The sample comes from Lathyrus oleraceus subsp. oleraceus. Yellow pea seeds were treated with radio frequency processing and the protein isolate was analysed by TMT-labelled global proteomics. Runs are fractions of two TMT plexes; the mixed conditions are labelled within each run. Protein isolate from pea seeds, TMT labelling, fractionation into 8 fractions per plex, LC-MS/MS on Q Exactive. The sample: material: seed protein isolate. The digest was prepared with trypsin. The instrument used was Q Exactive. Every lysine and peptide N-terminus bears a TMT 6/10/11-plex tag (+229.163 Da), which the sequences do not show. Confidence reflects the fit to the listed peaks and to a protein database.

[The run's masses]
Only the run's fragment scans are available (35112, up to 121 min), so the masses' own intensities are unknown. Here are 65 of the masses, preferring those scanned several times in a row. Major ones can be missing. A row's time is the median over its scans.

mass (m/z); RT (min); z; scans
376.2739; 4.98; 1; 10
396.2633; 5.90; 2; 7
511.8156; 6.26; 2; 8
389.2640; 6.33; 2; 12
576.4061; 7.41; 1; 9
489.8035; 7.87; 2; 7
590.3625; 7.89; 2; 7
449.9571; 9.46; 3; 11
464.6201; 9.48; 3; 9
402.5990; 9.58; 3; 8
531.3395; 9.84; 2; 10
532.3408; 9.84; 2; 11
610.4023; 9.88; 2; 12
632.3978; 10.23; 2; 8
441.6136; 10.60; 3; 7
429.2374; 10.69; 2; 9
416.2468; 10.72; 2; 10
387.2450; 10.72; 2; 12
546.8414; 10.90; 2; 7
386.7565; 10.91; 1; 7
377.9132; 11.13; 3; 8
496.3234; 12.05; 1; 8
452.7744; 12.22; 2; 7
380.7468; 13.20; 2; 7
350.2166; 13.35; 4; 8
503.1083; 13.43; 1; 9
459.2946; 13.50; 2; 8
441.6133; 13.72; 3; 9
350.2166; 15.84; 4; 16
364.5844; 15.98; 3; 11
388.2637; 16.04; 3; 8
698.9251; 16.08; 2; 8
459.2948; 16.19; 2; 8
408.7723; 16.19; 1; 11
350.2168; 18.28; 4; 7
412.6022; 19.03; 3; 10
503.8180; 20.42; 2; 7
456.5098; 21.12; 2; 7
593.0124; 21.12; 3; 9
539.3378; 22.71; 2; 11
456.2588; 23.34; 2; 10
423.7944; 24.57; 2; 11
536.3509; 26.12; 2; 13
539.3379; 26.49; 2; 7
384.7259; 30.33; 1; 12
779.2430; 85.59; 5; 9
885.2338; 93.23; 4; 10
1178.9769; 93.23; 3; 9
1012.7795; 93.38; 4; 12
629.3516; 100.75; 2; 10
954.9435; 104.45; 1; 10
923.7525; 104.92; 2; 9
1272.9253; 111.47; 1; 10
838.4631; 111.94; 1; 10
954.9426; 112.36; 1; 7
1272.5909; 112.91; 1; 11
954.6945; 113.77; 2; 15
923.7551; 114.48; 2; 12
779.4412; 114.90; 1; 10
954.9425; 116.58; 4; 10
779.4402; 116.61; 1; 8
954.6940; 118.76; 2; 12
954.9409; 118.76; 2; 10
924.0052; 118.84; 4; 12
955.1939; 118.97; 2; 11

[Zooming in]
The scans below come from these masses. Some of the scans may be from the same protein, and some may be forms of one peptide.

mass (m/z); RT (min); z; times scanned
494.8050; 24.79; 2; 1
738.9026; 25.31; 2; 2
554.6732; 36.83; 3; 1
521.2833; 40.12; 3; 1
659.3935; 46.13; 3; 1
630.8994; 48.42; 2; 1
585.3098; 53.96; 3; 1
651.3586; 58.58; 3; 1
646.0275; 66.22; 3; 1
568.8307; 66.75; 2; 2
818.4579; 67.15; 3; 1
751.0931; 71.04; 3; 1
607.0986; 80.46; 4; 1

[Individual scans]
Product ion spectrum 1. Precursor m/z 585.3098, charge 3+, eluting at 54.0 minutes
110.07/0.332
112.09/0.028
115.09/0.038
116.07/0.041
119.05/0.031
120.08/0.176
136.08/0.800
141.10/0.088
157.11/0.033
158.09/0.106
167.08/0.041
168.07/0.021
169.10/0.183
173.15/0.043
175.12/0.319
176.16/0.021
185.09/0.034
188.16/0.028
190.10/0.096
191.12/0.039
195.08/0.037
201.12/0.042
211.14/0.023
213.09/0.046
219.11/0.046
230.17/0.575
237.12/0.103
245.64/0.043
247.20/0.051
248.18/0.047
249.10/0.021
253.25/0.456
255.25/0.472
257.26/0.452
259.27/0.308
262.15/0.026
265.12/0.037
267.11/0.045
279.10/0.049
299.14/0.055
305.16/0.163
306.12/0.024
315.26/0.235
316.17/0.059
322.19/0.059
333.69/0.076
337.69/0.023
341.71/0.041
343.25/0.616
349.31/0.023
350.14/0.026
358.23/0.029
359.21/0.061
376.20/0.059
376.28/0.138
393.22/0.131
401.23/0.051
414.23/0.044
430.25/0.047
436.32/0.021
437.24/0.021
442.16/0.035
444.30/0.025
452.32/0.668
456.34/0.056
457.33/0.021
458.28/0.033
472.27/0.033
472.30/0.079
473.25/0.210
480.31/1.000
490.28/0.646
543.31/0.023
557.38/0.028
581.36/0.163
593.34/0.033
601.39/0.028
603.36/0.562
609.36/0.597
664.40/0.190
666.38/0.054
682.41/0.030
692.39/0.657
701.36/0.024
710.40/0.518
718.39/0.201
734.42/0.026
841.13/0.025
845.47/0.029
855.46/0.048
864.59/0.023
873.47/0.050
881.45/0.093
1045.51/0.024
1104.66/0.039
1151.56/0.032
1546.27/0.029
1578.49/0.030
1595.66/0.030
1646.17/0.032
Fragment matches:
b2: 480.31
Y immonium: 136.08
a2: 452.32
b4-H2O: 692.39
y4: 490.28
b1: 343.25
b3: 609.36
whole tag: 230.17
y5: 603.36
b4: 710.40
H immonium: 110.07
y1: 175.12
a1: 315.26
y4-NH3: 473.25
y6: 718.39
internal PA: 169.10
F immonium: 120.08
a3: 581.36
y2-NH3: 305.16
y3: 393.22
y1-NH3: 158.09
internal TY-CO: 237.12
y7: 881.45
internal PA-CO: 141.10
internal PAF: 316.17
y3-NH3: 376.20
y2: 322.19
b5: 873.47
internal YD: 279.10
b5-H2O: 855.46
internal AF: 219.11
internal HE: 267.11
y4 2+: 245.64
internal AF-CO: 191.12
internal TY: 265.12
internal YYD: 442.16
y1-H2O: 157.11
y4-H2O: 472.27
b7: 1151.56
a4: 682.41
a5: 845.47
R-NH3 immonium: 112.09
y6-NH3: 701.36
internal IP: 211.14
internal HE-H2O: 249.10
b5 2+: 437.24
Top hit: LHETYYDIPAFR (0.99)

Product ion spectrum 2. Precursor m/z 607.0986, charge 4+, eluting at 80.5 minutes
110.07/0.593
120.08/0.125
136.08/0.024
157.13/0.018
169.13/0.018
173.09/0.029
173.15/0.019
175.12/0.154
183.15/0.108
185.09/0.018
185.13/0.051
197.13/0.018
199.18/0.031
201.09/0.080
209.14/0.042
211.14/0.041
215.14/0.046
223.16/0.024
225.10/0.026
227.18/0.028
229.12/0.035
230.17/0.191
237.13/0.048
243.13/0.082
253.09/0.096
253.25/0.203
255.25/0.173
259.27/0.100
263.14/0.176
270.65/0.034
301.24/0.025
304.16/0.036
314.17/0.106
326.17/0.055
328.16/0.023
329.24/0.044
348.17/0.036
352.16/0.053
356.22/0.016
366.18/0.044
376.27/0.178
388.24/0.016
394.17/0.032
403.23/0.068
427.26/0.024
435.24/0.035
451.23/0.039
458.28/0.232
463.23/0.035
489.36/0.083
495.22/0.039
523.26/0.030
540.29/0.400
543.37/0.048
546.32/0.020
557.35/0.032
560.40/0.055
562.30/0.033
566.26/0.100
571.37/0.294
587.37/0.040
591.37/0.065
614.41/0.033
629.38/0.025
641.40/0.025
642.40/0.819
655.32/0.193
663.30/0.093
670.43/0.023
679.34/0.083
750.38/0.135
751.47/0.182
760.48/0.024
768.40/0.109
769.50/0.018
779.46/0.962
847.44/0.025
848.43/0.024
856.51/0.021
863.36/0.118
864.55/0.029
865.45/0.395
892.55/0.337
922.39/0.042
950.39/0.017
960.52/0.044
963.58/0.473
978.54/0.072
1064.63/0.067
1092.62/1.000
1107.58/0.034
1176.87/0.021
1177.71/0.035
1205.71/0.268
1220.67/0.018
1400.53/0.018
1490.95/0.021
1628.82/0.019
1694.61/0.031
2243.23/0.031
Fragment matches:
b8: 1092.62
b5: 779.46
b4: 642.40
H immonium: 110.07
b7: 963.58
y4: 540.29
y7: 865.45
b6: 892.55
b3: 571.37
b9: 1205.71
b2: 458.28
y5: 655.32
whole tag: 230.17
a5: 751.47
y1: 175.12
y6: 768.40
internal LP-CO: 183.15
internal EIA: 314.17
internal DH: 253.09
internal EI: 243.13
internal AE: 201.09
y8: 978.54
y3: 403.23
a8: 1064.63
internal PID: 326.17
internal DHV: 352.16
internal IA: 185.13
internal HV: 237.13
a3: 543.37
internal EI-CO: 215.14
internal IDH: 366.18
b1: 329.24
y8-H2O: 960.52
internal HV-CO: 209.14
internal LP: 211.14
internal EIAH: 451.23
y2: 304.16
internal ID: 229.12
internal PIDH: 463.23
a9: 1177.71
y9: 1107.58
y4 2+: 270.65
a4: 614.41
internal PIDHV: 562.30
internal LI-CO: 199.18
y4-NH3: 523.26
internal AE-CO: 173.09
a6: 864.55
internal LI: 227.18
internal DH-CO: 225.10
a1: 301.24
y7-H2O: 847.44
internal IAEL: 427.26
y7-NH3: 848.43
y5 2+: 328.16
internal IA-CO: 157.13
y10: 1220.67
internal ELI: 356.22
Top hit: VEIAHIAELIELPIDHVER (0.99)

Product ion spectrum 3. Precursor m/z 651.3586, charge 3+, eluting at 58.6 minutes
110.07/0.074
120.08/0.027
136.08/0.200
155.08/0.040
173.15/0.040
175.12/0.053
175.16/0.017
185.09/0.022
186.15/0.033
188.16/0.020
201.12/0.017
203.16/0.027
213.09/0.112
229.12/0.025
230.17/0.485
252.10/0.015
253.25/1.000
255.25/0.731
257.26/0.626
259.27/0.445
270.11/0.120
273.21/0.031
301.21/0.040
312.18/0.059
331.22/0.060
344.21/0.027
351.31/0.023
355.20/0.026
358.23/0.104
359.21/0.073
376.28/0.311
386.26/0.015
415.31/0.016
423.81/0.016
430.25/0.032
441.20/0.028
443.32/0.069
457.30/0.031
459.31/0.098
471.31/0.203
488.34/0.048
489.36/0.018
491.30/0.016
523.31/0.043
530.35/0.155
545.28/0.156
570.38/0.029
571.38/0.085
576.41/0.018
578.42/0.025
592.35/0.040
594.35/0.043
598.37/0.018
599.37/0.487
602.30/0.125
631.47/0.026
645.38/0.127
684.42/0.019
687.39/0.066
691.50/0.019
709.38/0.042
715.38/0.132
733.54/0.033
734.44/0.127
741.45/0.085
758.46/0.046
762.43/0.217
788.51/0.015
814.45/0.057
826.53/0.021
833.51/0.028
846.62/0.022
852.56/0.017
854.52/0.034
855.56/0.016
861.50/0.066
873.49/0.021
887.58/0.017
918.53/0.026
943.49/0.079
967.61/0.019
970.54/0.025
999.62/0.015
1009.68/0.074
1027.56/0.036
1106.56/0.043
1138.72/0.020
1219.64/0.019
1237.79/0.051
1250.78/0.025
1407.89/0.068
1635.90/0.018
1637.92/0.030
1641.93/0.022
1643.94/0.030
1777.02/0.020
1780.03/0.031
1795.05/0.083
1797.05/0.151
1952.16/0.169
Fragment matches:
b4: 599.37
whole tag: 230.17
y1: 376.28
b5: 762.43
b3: 471.31
Y immonium: 136.08
y3-CH4SO: 530.35
a5: 734.44
y4-CH4SO: 645.38
internal GPD: 270.11
b2: 358.23
y2-CH4SO: 459.31
a4: 571.38
a3: 443.32
b6: 861.50
y5-CH4SO: 758.46
y2: 523.31
y3: 594.35
y4: 709.38
b1: 301.21
y8-CH4SO: 1027.56
a1: 273.21
a6: 833.51
internal PDLD: 441.20
b7: 918.53
y7-CH4SO: 970.54
y6-CH4SO: 873.49
Top hit: AGLQYVGPDLDAM[Oxidation]K (0.99)
Another precursor seems to contribute: EADGIVEYLKK (3+), giving b2 430.25, b3 545.28, b4 602.30, b5 715.38, y2 733.54, b6 814.45, y3 846.62, b7 943.49, y4 1009.68, b8 1106.56, y5 1138.72, b9 1219.64, y6 1237.79, y8 1407.89

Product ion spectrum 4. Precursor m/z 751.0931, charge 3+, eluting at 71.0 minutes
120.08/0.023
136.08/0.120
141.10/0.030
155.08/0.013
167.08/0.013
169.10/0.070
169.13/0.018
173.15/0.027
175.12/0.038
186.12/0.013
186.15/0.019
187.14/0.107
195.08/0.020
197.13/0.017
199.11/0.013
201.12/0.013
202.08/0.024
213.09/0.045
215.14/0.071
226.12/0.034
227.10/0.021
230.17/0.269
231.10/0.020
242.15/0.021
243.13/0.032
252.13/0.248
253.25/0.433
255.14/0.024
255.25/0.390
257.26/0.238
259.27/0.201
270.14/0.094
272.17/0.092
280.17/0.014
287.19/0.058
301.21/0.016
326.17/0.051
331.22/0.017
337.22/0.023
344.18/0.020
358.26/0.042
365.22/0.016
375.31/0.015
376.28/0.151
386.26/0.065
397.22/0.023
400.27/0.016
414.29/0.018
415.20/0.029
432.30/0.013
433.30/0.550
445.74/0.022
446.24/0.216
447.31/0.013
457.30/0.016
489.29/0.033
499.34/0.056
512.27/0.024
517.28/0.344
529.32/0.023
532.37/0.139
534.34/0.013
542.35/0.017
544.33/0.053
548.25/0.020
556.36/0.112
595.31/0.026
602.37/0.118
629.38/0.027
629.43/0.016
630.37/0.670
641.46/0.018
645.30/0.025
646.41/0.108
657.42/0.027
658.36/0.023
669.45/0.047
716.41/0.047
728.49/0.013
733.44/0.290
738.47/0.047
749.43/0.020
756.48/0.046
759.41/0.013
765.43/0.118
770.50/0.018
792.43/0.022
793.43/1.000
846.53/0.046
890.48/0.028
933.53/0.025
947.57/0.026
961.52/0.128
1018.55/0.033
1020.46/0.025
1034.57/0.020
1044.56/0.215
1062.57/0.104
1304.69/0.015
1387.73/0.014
Fragment matches:
b5: 793.43
b4: 630.37
y2: 433.30
b3: 517.28
y5: 733.44
whole tag: 230.17
internal PAT-H2O: 252.13
b2: 446.24
b8-H2O: 1044.56
y1: 376.28
y3: 532.37
b7: 961.52
Y immonium: 136.08
a4: 602.37
a5: 765.43
y4: 646.41
internal TL-CO: 187.14
b8: 1062.57
internal PAT: 270.14
internal TL: 215.14
internal PA: 169.10
internal TLE-H2O: 326.17
y5-NH3: 716.41
y6: 846.53
internal ET-H2O: 213.09
y1-H2O: 358.26
a3: 489.29
internal LE: 243.13
internal PA-CO: 141.10
b6: 890.48
y4-NH3: 629.38
y7: 947.57
a7: 933.53
internal SN: 202.08
internal PATLE: 512.27
a8: 1034.57
internal TLE: 344.18
internal ET: 231.10
internal TL-H2O: 197.13
b1: 331.22
b10: 1304.69
b11-H2O: 1387.73
internal IS: 201.12
Top hit: TDAIYPATLETISNVGK (0.99)

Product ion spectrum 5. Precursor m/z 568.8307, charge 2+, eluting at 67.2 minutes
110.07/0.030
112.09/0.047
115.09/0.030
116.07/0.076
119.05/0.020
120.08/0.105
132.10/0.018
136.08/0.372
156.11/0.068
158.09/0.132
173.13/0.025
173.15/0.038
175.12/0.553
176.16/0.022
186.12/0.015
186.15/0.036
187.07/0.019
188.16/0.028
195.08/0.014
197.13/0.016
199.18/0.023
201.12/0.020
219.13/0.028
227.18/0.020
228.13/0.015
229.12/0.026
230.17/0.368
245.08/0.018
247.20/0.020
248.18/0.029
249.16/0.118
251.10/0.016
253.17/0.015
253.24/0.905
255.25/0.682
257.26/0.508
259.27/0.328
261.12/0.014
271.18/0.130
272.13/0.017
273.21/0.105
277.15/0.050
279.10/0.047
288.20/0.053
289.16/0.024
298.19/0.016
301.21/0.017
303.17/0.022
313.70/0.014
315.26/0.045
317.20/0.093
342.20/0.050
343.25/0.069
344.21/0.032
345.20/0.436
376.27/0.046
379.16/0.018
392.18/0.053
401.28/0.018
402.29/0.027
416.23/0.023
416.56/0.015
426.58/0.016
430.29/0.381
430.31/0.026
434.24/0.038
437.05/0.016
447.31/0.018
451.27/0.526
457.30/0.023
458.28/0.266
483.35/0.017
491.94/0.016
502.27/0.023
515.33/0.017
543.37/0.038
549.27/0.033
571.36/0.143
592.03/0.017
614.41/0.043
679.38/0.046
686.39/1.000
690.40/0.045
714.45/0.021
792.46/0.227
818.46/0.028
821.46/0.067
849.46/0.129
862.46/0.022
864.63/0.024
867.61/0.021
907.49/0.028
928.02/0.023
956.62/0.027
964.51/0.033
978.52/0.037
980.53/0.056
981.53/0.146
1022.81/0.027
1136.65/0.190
Fragment matches:
b4: 686.39
y1: 175.12
y3: 451.27
b1: 345.20
a2: 430.29
Y immonium: 136.08
whole tag: 230.17
b2: 458.28
y6: 792.46
p: 1136.65
b3: 571.36
y1-NH3: 158.09
y2-NH3: 271.18
b5: 849.46
internal YL-CO: 249.16
a1: 317.20
a5: 821.46
y2: 288.20
internal LDY: 392.18
internal ILD: 342.20
internal YL: 277.15
R-NH3 immonium: 112.09
internal DY: 279.10
y5: 679.38
y3-NH3: 434.24
a3: 543.37
y4-NH3: 549.27
internal LD: 229.12
internal IL-CO: 199.18
internal IL: 227.18
internal LD-CO: 201.12
internal DY-CO: 251.10
Top hit: DILDYLR (0.98)

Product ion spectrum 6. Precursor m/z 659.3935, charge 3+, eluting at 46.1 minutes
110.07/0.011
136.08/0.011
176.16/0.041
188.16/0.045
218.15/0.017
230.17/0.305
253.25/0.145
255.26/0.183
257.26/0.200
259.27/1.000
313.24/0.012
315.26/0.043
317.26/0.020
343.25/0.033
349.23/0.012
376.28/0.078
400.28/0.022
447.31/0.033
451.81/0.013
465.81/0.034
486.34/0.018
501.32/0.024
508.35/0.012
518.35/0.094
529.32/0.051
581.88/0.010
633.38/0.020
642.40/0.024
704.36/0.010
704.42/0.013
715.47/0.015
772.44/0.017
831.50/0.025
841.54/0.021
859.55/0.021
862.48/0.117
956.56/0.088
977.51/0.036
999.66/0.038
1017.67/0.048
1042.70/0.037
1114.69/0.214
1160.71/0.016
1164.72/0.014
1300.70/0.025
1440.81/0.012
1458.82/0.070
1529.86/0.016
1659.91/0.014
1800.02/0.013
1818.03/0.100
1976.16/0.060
Fragment matches:
whole tag: 230.17
b6: 1114.69
y7: 862.48
y3: 518.35
y1: 376.28
b10: 1458.82
p: 1976.16
b3: 529.32
a1: 315.26
b5: 999.66
y8: 977.51
b1: 343.25
y2: 447.31
b4: 642.40
a3: 501.32
b2: 400.28
y4: 633.38
b11: 1529.86
y5: 704.42
b10-H2O: 1440.81
Top hit: LGELKDSAADAAK (0.99)

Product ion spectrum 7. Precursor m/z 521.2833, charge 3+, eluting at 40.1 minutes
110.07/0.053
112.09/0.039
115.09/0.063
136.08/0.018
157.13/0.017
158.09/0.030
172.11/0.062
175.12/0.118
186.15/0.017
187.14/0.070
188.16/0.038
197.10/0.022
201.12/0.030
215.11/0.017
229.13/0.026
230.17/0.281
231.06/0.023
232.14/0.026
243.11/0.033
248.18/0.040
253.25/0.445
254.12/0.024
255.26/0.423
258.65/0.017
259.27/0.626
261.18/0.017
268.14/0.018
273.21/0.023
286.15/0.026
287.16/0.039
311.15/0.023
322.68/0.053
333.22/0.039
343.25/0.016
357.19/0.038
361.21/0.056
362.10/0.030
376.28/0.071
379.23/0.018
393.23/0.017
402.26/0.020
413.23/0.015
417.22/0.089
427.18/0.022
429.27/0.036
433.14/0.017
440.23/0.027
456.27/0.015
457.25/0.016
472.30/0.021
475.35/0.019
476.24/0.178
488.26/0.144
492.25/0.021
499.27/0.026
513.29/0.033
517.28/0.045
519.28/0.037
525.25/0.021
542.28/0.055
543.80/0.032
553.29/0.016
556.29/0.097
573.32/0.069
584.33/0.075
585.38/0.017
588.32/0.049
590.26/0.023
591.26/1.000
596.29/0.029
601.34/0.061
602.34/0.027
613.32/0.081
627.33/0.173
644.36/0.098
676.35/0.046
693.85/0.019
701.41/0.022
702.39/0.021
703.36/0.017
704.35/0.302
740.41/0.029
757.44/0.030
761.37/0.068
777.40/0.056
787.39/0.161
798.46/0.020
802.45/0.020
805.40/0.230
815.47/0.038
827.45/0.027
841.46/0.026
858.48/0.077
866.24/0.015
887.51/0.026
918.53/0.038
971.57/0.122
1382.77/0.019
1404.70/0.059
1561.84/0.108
Fragment matches:
b3: 591.26
b4: 704.35
whole tag: 230.17
b5: 805.40
b2: 476.24
y7-NH3: 627.33
b5-H2O: 787.39
y10: 971.57
y1: 175.12
p: 1561.84
y7: 644.36
y6-NH3: 556.29
y9: 858.48
y6: 573.32
b1: 361.21
a5: 777.40
y7 2+: 322.68
a4: 676.35
a1: 333.22
R-NH3 immonium: 112.09
y6 2+: 287.16
internal AGGG: 243.11
y11 2+: 543.80
y8: 757.44
y1-NH3: 158.09
y8-NH3: 740.41
y5-NH3: 499.27
y9-NH3: 841.46
y2: 232.14
internal DD: 231.06
y3: 402.26
y8 2+: 379.23
y5 2+: 258.65
y2-NH3: 215.11
Top hit: MDDLTIAGGGR[Methyl]GR (0.90)

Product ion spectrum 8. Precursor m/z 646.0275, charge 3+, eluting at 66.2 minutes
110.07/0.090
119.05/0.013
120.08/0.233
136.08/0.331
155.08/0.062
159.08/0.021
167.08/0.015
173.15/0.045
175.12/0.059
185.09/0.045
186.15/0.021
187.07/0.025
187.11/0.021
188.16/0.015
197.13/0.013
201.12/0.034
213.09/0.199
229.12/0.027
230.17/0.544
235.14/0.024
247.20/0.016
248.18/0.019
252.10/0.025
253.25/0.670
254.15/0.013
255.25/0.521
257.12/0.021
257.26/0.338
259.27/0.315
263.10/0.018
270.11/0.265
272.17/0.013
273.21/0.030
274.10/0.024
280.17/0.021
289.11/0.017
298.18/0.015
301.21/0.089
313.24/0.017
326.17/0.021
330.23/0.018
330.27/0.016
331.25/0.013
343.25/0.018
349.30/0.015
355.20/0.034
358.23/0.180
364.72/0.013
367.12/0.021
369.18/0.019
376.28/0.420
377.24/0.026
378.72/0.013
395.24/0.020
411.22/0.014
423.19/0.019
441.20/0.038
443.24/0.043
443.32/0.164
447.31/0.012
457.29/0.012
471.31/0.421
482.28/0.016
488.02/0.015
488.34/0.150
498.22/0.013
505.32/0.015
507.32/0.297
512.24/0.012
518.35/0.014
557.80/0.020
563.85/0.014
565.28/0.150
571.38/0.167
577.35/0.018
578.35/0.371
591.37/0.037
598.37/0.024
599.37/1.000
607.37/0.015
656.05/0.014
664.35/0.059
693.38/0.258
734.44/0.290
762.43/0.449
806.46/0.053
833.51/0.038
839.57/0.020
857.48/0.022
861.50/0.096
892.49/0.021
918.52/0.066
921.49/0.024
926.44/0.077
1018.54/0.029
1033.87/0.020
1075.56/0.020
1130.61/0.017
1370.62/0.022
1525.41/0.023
Against scan 3, the neutral mass is about 15.99 Da lighter. The peaks in common include scan 3's b1, b2, b3, b4, b5, b6, b7 and y1. Shifted by that mass: that scan's y2 to 507.32, y3 to 578.35, y4 to 693.38.
Fragment matches:
b4: 599.37
whole tag: 230.17
b5: 762.43
b3: 471.31
y1: 376.28
y3: 578.35
Y immonium: 136.08
y2: 507.32
a5: 734.44
internal GPD: 270.11
y4: 693.38
internal PD: 213.09
b2: 358.23
a4: 571.38
a3: 443.32
b6: 861.50
b1: 301.21
b7: 918.52
internal GP: 155.08
y5: 806.46
internal PD-CO: 185.09
a6: 833.51
internal PDLD: 441.20
internal DL-CO: 201.12
a1: 273.21
y7: 1018.54
internal DL: 229.12
internal DA: 187.07
y6: 921.49
internal PDL: 326.17
internal DA-CO: 159.08
y8: 1075.56
internal VGPD: 369.18
a2: 330.23
b9: 1130.61
internal VGP: 254.15
internal PDLDA: 512.24
Top hit: AGLQYVGPDLDAMK (0.99)

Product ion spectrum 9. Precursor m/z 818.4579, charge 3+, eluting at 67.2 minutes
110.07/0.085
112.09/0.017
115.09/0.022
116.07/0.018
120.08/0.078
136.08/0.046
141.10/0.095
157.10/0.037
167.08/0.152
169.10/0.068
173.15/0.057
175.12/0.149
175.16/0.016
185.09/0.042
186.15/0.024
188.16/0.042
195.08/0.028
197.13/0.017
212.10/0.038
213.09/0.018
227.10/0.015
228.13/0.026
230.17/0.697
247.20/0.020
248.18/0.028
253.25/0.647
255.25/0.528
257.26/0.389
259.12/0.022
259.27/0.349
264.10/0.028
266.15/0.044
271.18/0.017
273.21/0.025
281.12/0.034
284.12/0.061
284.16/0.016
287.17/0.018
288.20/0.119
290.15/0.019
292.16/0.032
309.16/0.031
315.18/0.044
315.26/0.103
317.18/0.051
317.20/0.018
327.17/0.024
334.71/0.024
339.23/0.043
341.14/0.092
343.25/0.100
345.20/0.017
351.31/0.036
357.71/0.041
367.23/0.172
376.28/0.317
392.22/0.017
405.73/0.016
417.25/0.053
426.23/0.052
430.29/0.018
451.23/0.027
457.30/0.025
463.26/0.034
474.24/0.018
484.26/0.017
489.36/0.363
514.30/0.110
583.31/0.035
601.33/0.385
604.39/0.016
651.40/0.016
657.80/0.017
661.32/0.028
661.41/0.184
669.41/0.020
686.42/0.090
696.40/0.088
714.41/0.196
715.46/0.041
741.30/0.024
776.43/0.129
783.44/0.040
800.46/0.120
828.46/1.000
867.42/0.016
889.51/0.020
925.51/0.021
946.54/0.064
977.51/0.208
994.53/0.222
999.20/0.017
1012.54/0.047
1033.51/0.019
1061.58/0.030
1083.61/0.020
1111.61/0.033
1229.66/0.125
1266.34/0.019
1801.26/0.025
Fragment matches:
b5: 828.46
whole tag: 230.17
b3: 601.33
y2: 489.36
y1: 376.28
b7-H2O: 994.53
b4: 714.41
y4: 661.41
b1: 367.23
internal PS-H2O: 167.08
y5: 776.43
y10: 1229.66
a5: 800.46
b2: 514.30
internal PA-CO: 141.10
internal PADG: 341.14
a4: 686.42
b4-H2O: 696.40
H immonium: 110.07
F immonium: 120.08
internal PA: 169.10
y7: 946.54
internal PAD: 284.12
b7: 1012.54
internal PSV-H2O: 266.15
a1: 339.23
internal PS: 185.09
b4 2+: 357.71
internal NP: 212.10
internal PS-CO: 157.10
b3-H2O: 583.31
b6 2+: 463.26
b8: 1111.61
b3-H2O 2+: 292.16
internal LN: 228.13
b6: 925.51
a8: 1083.61
y6: 889.51
internal PSV: 284.16
b5-H2O 2+: 405.73
y3: 604.39
Top hit: HFSLNPSVIPADGLDGDIK (0.99)

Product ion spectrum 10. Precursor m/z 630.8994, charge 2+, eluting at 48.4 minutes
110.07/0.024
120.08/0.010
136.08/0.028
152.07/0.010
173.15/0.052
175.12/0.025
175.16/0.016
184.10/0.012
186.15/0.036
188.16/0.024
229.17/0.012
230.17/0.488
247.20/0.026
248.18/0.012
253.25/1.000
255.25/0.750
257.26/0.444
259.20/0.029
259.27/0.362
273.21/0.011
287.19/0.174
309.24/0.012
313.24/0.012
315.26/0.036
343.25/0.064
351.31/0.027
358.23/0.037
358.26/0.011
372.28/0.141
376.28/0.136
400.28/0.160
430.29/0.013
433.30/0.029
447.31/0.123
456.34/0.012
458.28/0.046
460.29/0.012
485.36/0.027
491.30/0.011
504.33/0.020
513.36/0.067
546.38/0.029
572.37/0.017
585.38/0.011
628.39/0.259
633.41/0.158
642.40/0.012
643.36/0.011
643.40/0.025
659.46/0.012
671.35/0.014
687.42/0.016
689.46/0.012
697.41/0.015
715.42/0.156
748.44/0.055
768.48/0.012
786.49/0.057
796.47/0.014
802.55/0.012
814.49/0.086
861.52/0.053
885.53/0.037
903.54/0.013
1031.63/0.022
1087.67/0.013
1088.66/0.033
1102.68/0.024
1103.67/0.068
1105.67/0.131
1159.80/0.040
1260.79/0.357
Fragment matches:
whole tag: 230.17
p: 1260.79
b4: 628.39
b1: 287.19
b2: 400.28
y4: 633.41
b5: 715.42
a2: 372.28
y1: 376.28
y2: 447.31
b6: 814.49
b3: 513.36
a6: 786.49
y5: 748.44
y6: 861.52
b7: 885.53
a1: 259.20
y3: 546.38
a3: 485.36
a5: 687.42
b5-H2O: 697.41
b6-H2O: 796.47
y2-NH3: 430.29
y1-H2O: 358.26
Top hit: GIIDSVAK (0.99)

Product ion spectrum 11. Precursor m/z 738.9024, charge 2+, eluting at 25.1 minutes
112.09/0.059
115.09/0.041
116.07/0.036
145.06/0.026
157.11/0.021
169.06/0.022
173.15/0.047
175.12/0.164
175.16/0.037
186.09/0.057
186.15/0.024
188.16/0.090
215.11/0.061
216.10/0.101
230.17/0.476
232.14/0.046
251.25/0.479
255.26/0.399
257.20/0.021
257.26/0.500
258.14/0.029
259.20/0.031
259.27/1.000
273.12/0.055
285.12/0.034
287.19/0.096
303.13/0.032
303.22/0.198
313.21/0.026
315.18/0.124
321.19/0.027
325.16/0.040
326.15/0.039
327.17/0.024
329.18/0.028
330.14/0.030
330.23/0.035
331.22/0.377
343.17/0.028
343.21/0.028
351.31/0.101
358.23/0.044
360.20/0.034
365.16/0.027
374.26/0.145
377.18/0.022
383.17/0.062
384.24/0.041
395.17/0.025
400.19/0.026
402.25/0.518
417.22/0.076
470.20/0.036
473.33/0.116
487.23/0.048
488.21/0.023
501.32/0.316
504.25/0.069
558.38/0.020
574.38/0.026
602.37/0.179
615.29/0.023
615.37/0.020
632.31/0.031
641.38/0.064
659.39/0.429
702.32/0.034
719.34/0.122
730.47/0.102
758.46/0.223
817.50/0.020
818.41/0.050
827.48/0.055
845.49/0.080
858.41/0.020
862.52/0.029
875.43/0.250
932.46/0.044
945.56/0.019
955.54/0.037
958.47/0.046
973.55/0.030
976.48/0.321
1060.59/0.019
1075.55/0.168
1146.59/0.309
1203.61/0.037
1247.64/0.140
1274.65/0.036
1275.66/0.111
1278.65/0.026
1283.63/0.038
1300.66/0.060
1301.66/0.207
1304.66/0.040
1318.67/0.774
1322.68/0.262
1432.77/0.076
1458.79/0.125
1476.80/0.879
Fragment matches:
p: 1476.80
b2: 402.25
whole tag: 230.17
b5: 659.39
b1: 331.22
y10: 976.48
b3: 501.32
y12: 1146.59
y9: 875.43
b6: 758.46
a1: 303.22
b4: 602.37
y11: 1075.55
y1: 175.12
a2: 374.26
y7: 719.34
a3: 473.33
a6: 730.47
b7: 845.49
y4: 417.22
y5: 504.25
b5-H2O: 641.38
y2-NH3: 215.11
R-NH3 immonium: 112.09
b7-H2O: 827.48
internal QSG: 273.12
y8: 818.41
y5-NH3: 487.23
y2: 232.14
y10-H2O: 958.47
b2-H2O: 384.24
b8-H2O: 955.54
y7-NH3: 702.32
internal SQS-H2O: 285.12
y3: 360.20
internal SQS: 303.13
y6: 632.31
b8: 973.55
internal SGQG: 330.14
internal VTG: 258.14
y3-NH3: 343.17
internal AVTG: 329.18
y4-NH3: 400.19
a4: 574.38
y6-NH3: 615.29
y1-H2O: 157.11
y9-NH3: 858.41
a7: 817.50
a8: 945.56
b9: 1060.59
Top hit: TAVTGVSQSGQGR (0.99)

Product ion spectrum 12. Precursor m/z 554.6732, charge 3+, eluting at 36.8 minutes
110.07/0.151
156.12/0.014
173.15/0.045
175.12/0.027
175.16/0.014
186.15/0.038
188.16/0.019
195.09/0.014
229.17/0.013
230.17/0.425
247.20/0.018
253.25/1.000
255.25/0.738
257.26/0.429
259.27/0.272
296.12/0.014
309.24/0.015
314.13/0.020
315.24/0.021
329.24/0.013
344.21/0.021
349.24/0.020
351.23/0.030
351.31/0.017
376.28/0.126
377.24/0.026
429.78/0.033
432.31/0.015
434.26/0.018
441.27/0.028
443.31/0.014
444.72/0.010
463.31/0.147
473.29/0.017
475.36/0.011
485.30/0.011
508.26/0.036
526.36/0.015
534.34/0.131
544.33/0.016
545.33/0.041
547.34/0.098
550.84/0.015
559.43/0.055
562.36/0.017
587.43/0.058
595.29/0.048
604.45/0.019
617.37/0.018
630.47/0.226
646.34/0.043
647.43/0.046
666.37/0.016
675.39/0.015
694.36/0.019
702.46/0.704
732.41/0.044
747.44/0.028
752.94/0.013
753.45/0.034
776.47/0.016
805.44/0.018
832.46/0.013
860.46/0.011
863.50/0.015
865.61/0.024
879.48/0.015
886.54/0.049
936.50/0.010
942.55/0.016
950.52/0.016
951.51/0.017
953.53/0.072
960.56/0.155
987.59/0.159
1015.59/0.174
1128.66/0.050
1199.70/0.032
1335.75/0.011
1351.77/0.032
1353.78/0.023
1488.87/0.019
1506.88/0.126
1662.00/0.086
Fragment matches:
b2: 702.46
whole tag: 230.17
b5: 1015.59
a5: 987.59
y7: 960.56
y2: 463.31
y3: 534.34
y1: 376.28
p: 1662.00
b1: 587.43
a1: 559.43
b6: 1128.66
b4: 886.54
y4: 647.43
b7: 1199.70
internal PSE: 314.13
y7-H2O: 942.55
y5: 776.47
y6: 863.50
internal PSE-H2O: 296.12
Top hit: KDPSEIASK (0.99)

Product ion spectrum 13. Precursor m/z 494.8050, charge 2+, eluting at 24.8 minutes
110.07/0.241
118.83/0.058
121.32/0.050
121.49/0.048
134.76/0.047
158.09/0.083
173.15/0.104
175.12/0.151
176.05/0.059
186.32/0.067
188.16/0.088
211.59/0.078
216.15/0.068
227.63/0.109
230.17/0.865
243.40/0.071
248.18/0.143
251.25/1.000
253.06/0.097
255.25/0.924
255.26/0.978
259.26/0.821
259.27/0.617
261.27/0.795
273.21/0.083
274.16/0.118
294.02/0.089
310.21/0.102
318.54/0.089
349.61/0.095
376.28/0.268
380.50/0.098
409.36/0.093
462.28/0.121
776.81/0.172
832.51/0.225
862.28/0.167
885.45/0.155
Fragment matches: none
Top hit: no confident match

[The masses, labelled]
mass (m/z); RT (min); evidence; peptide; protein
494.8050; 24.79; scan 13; not assigned; -
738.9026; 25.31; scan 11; TAVTGVSQSGQGR; Late embryogenesis abundant protein ECP63-like domain-containing protein (A0A9D4XRX4)
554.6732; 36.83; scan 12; KDPSEIASK; Spermatogenesis-associated protein 20-like TRX domain-containing protein (A0A9D4XUR5)
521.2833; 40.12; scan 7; MDDLTIAGGGR[Methyl]GR; Late embryogenesis abundant protein ECP63-like domain-containing protein (A0A9D4XRX4)
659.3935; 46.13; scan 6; LGELKDSAADAAK; Late embryogenesis abundant protein ECP63-like domain-containing protein (A0A9D4XRX4)
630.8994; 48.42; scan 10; GIIDSVAK; 26S proteasome regulatory subunit rpn6 (A0A9D4WII6)
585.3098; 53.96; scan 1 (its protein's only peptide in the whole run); LHETYYDIPAFR; glutathione transferase (A0A9D4X606) (rests on one peptide)
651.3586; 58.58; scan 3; AGLQYVGPDLDAM[Oxidation]K; 26S proteasome regulatory subunit rpn6 (A0A9D4WII6)
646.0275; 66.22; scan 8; AGLQYVGPDLDAMK; 26S proteasome regulatory subunit rpn6 (A0A9D4WII6)
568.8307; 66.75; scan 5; DILDYLR; Spermatogenesis-associated protein 20-like TRX domain-containing protein (A0A9D4XUR5)
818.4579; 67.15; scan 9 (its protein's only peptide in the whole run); HFSLNPSVIPADGLDGDIK; tRNA-binding domain-containing protein (A0A9D4WPD3) (rests on one peptide)
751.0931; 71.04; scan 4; TDAIYPATLETISNVGK; 26S proteasome regulatory subunit rpn6 (A0A9D4WII6)
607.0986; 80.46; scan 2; VEIAHIAELIELPIDHVER; 26S proteasome regulatory subunit rpn6 (A0A9D4WII6)

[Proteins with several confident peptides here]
- Scans 2, 3, 4, 8 and 10: 4 peptides of 26S proteasome regulatory subunit rpn6 (KIW84_050854, A0A9D4WII6). These scans cover residues 91-98, 274-287, 344-362 and 392-408 of its 422 residues.
- Scans 5 and 12: 2 peptides of Spermatogenesis-associated protein 20-like TRX domain-containing protein (KIW84_031038, A0A9D4XUR5). These scans cover residues 355-361 and 446-454 of its 792 residues.
- Scans 6, 7 and 11: 3 peptides of Late embryogenesis abundant protein ECP63-like domain-containing protein (KIW84_031478, A0A9D4XRX4). These scans cover residues 319-331, 359-371 and 398-410 of its 426 residues.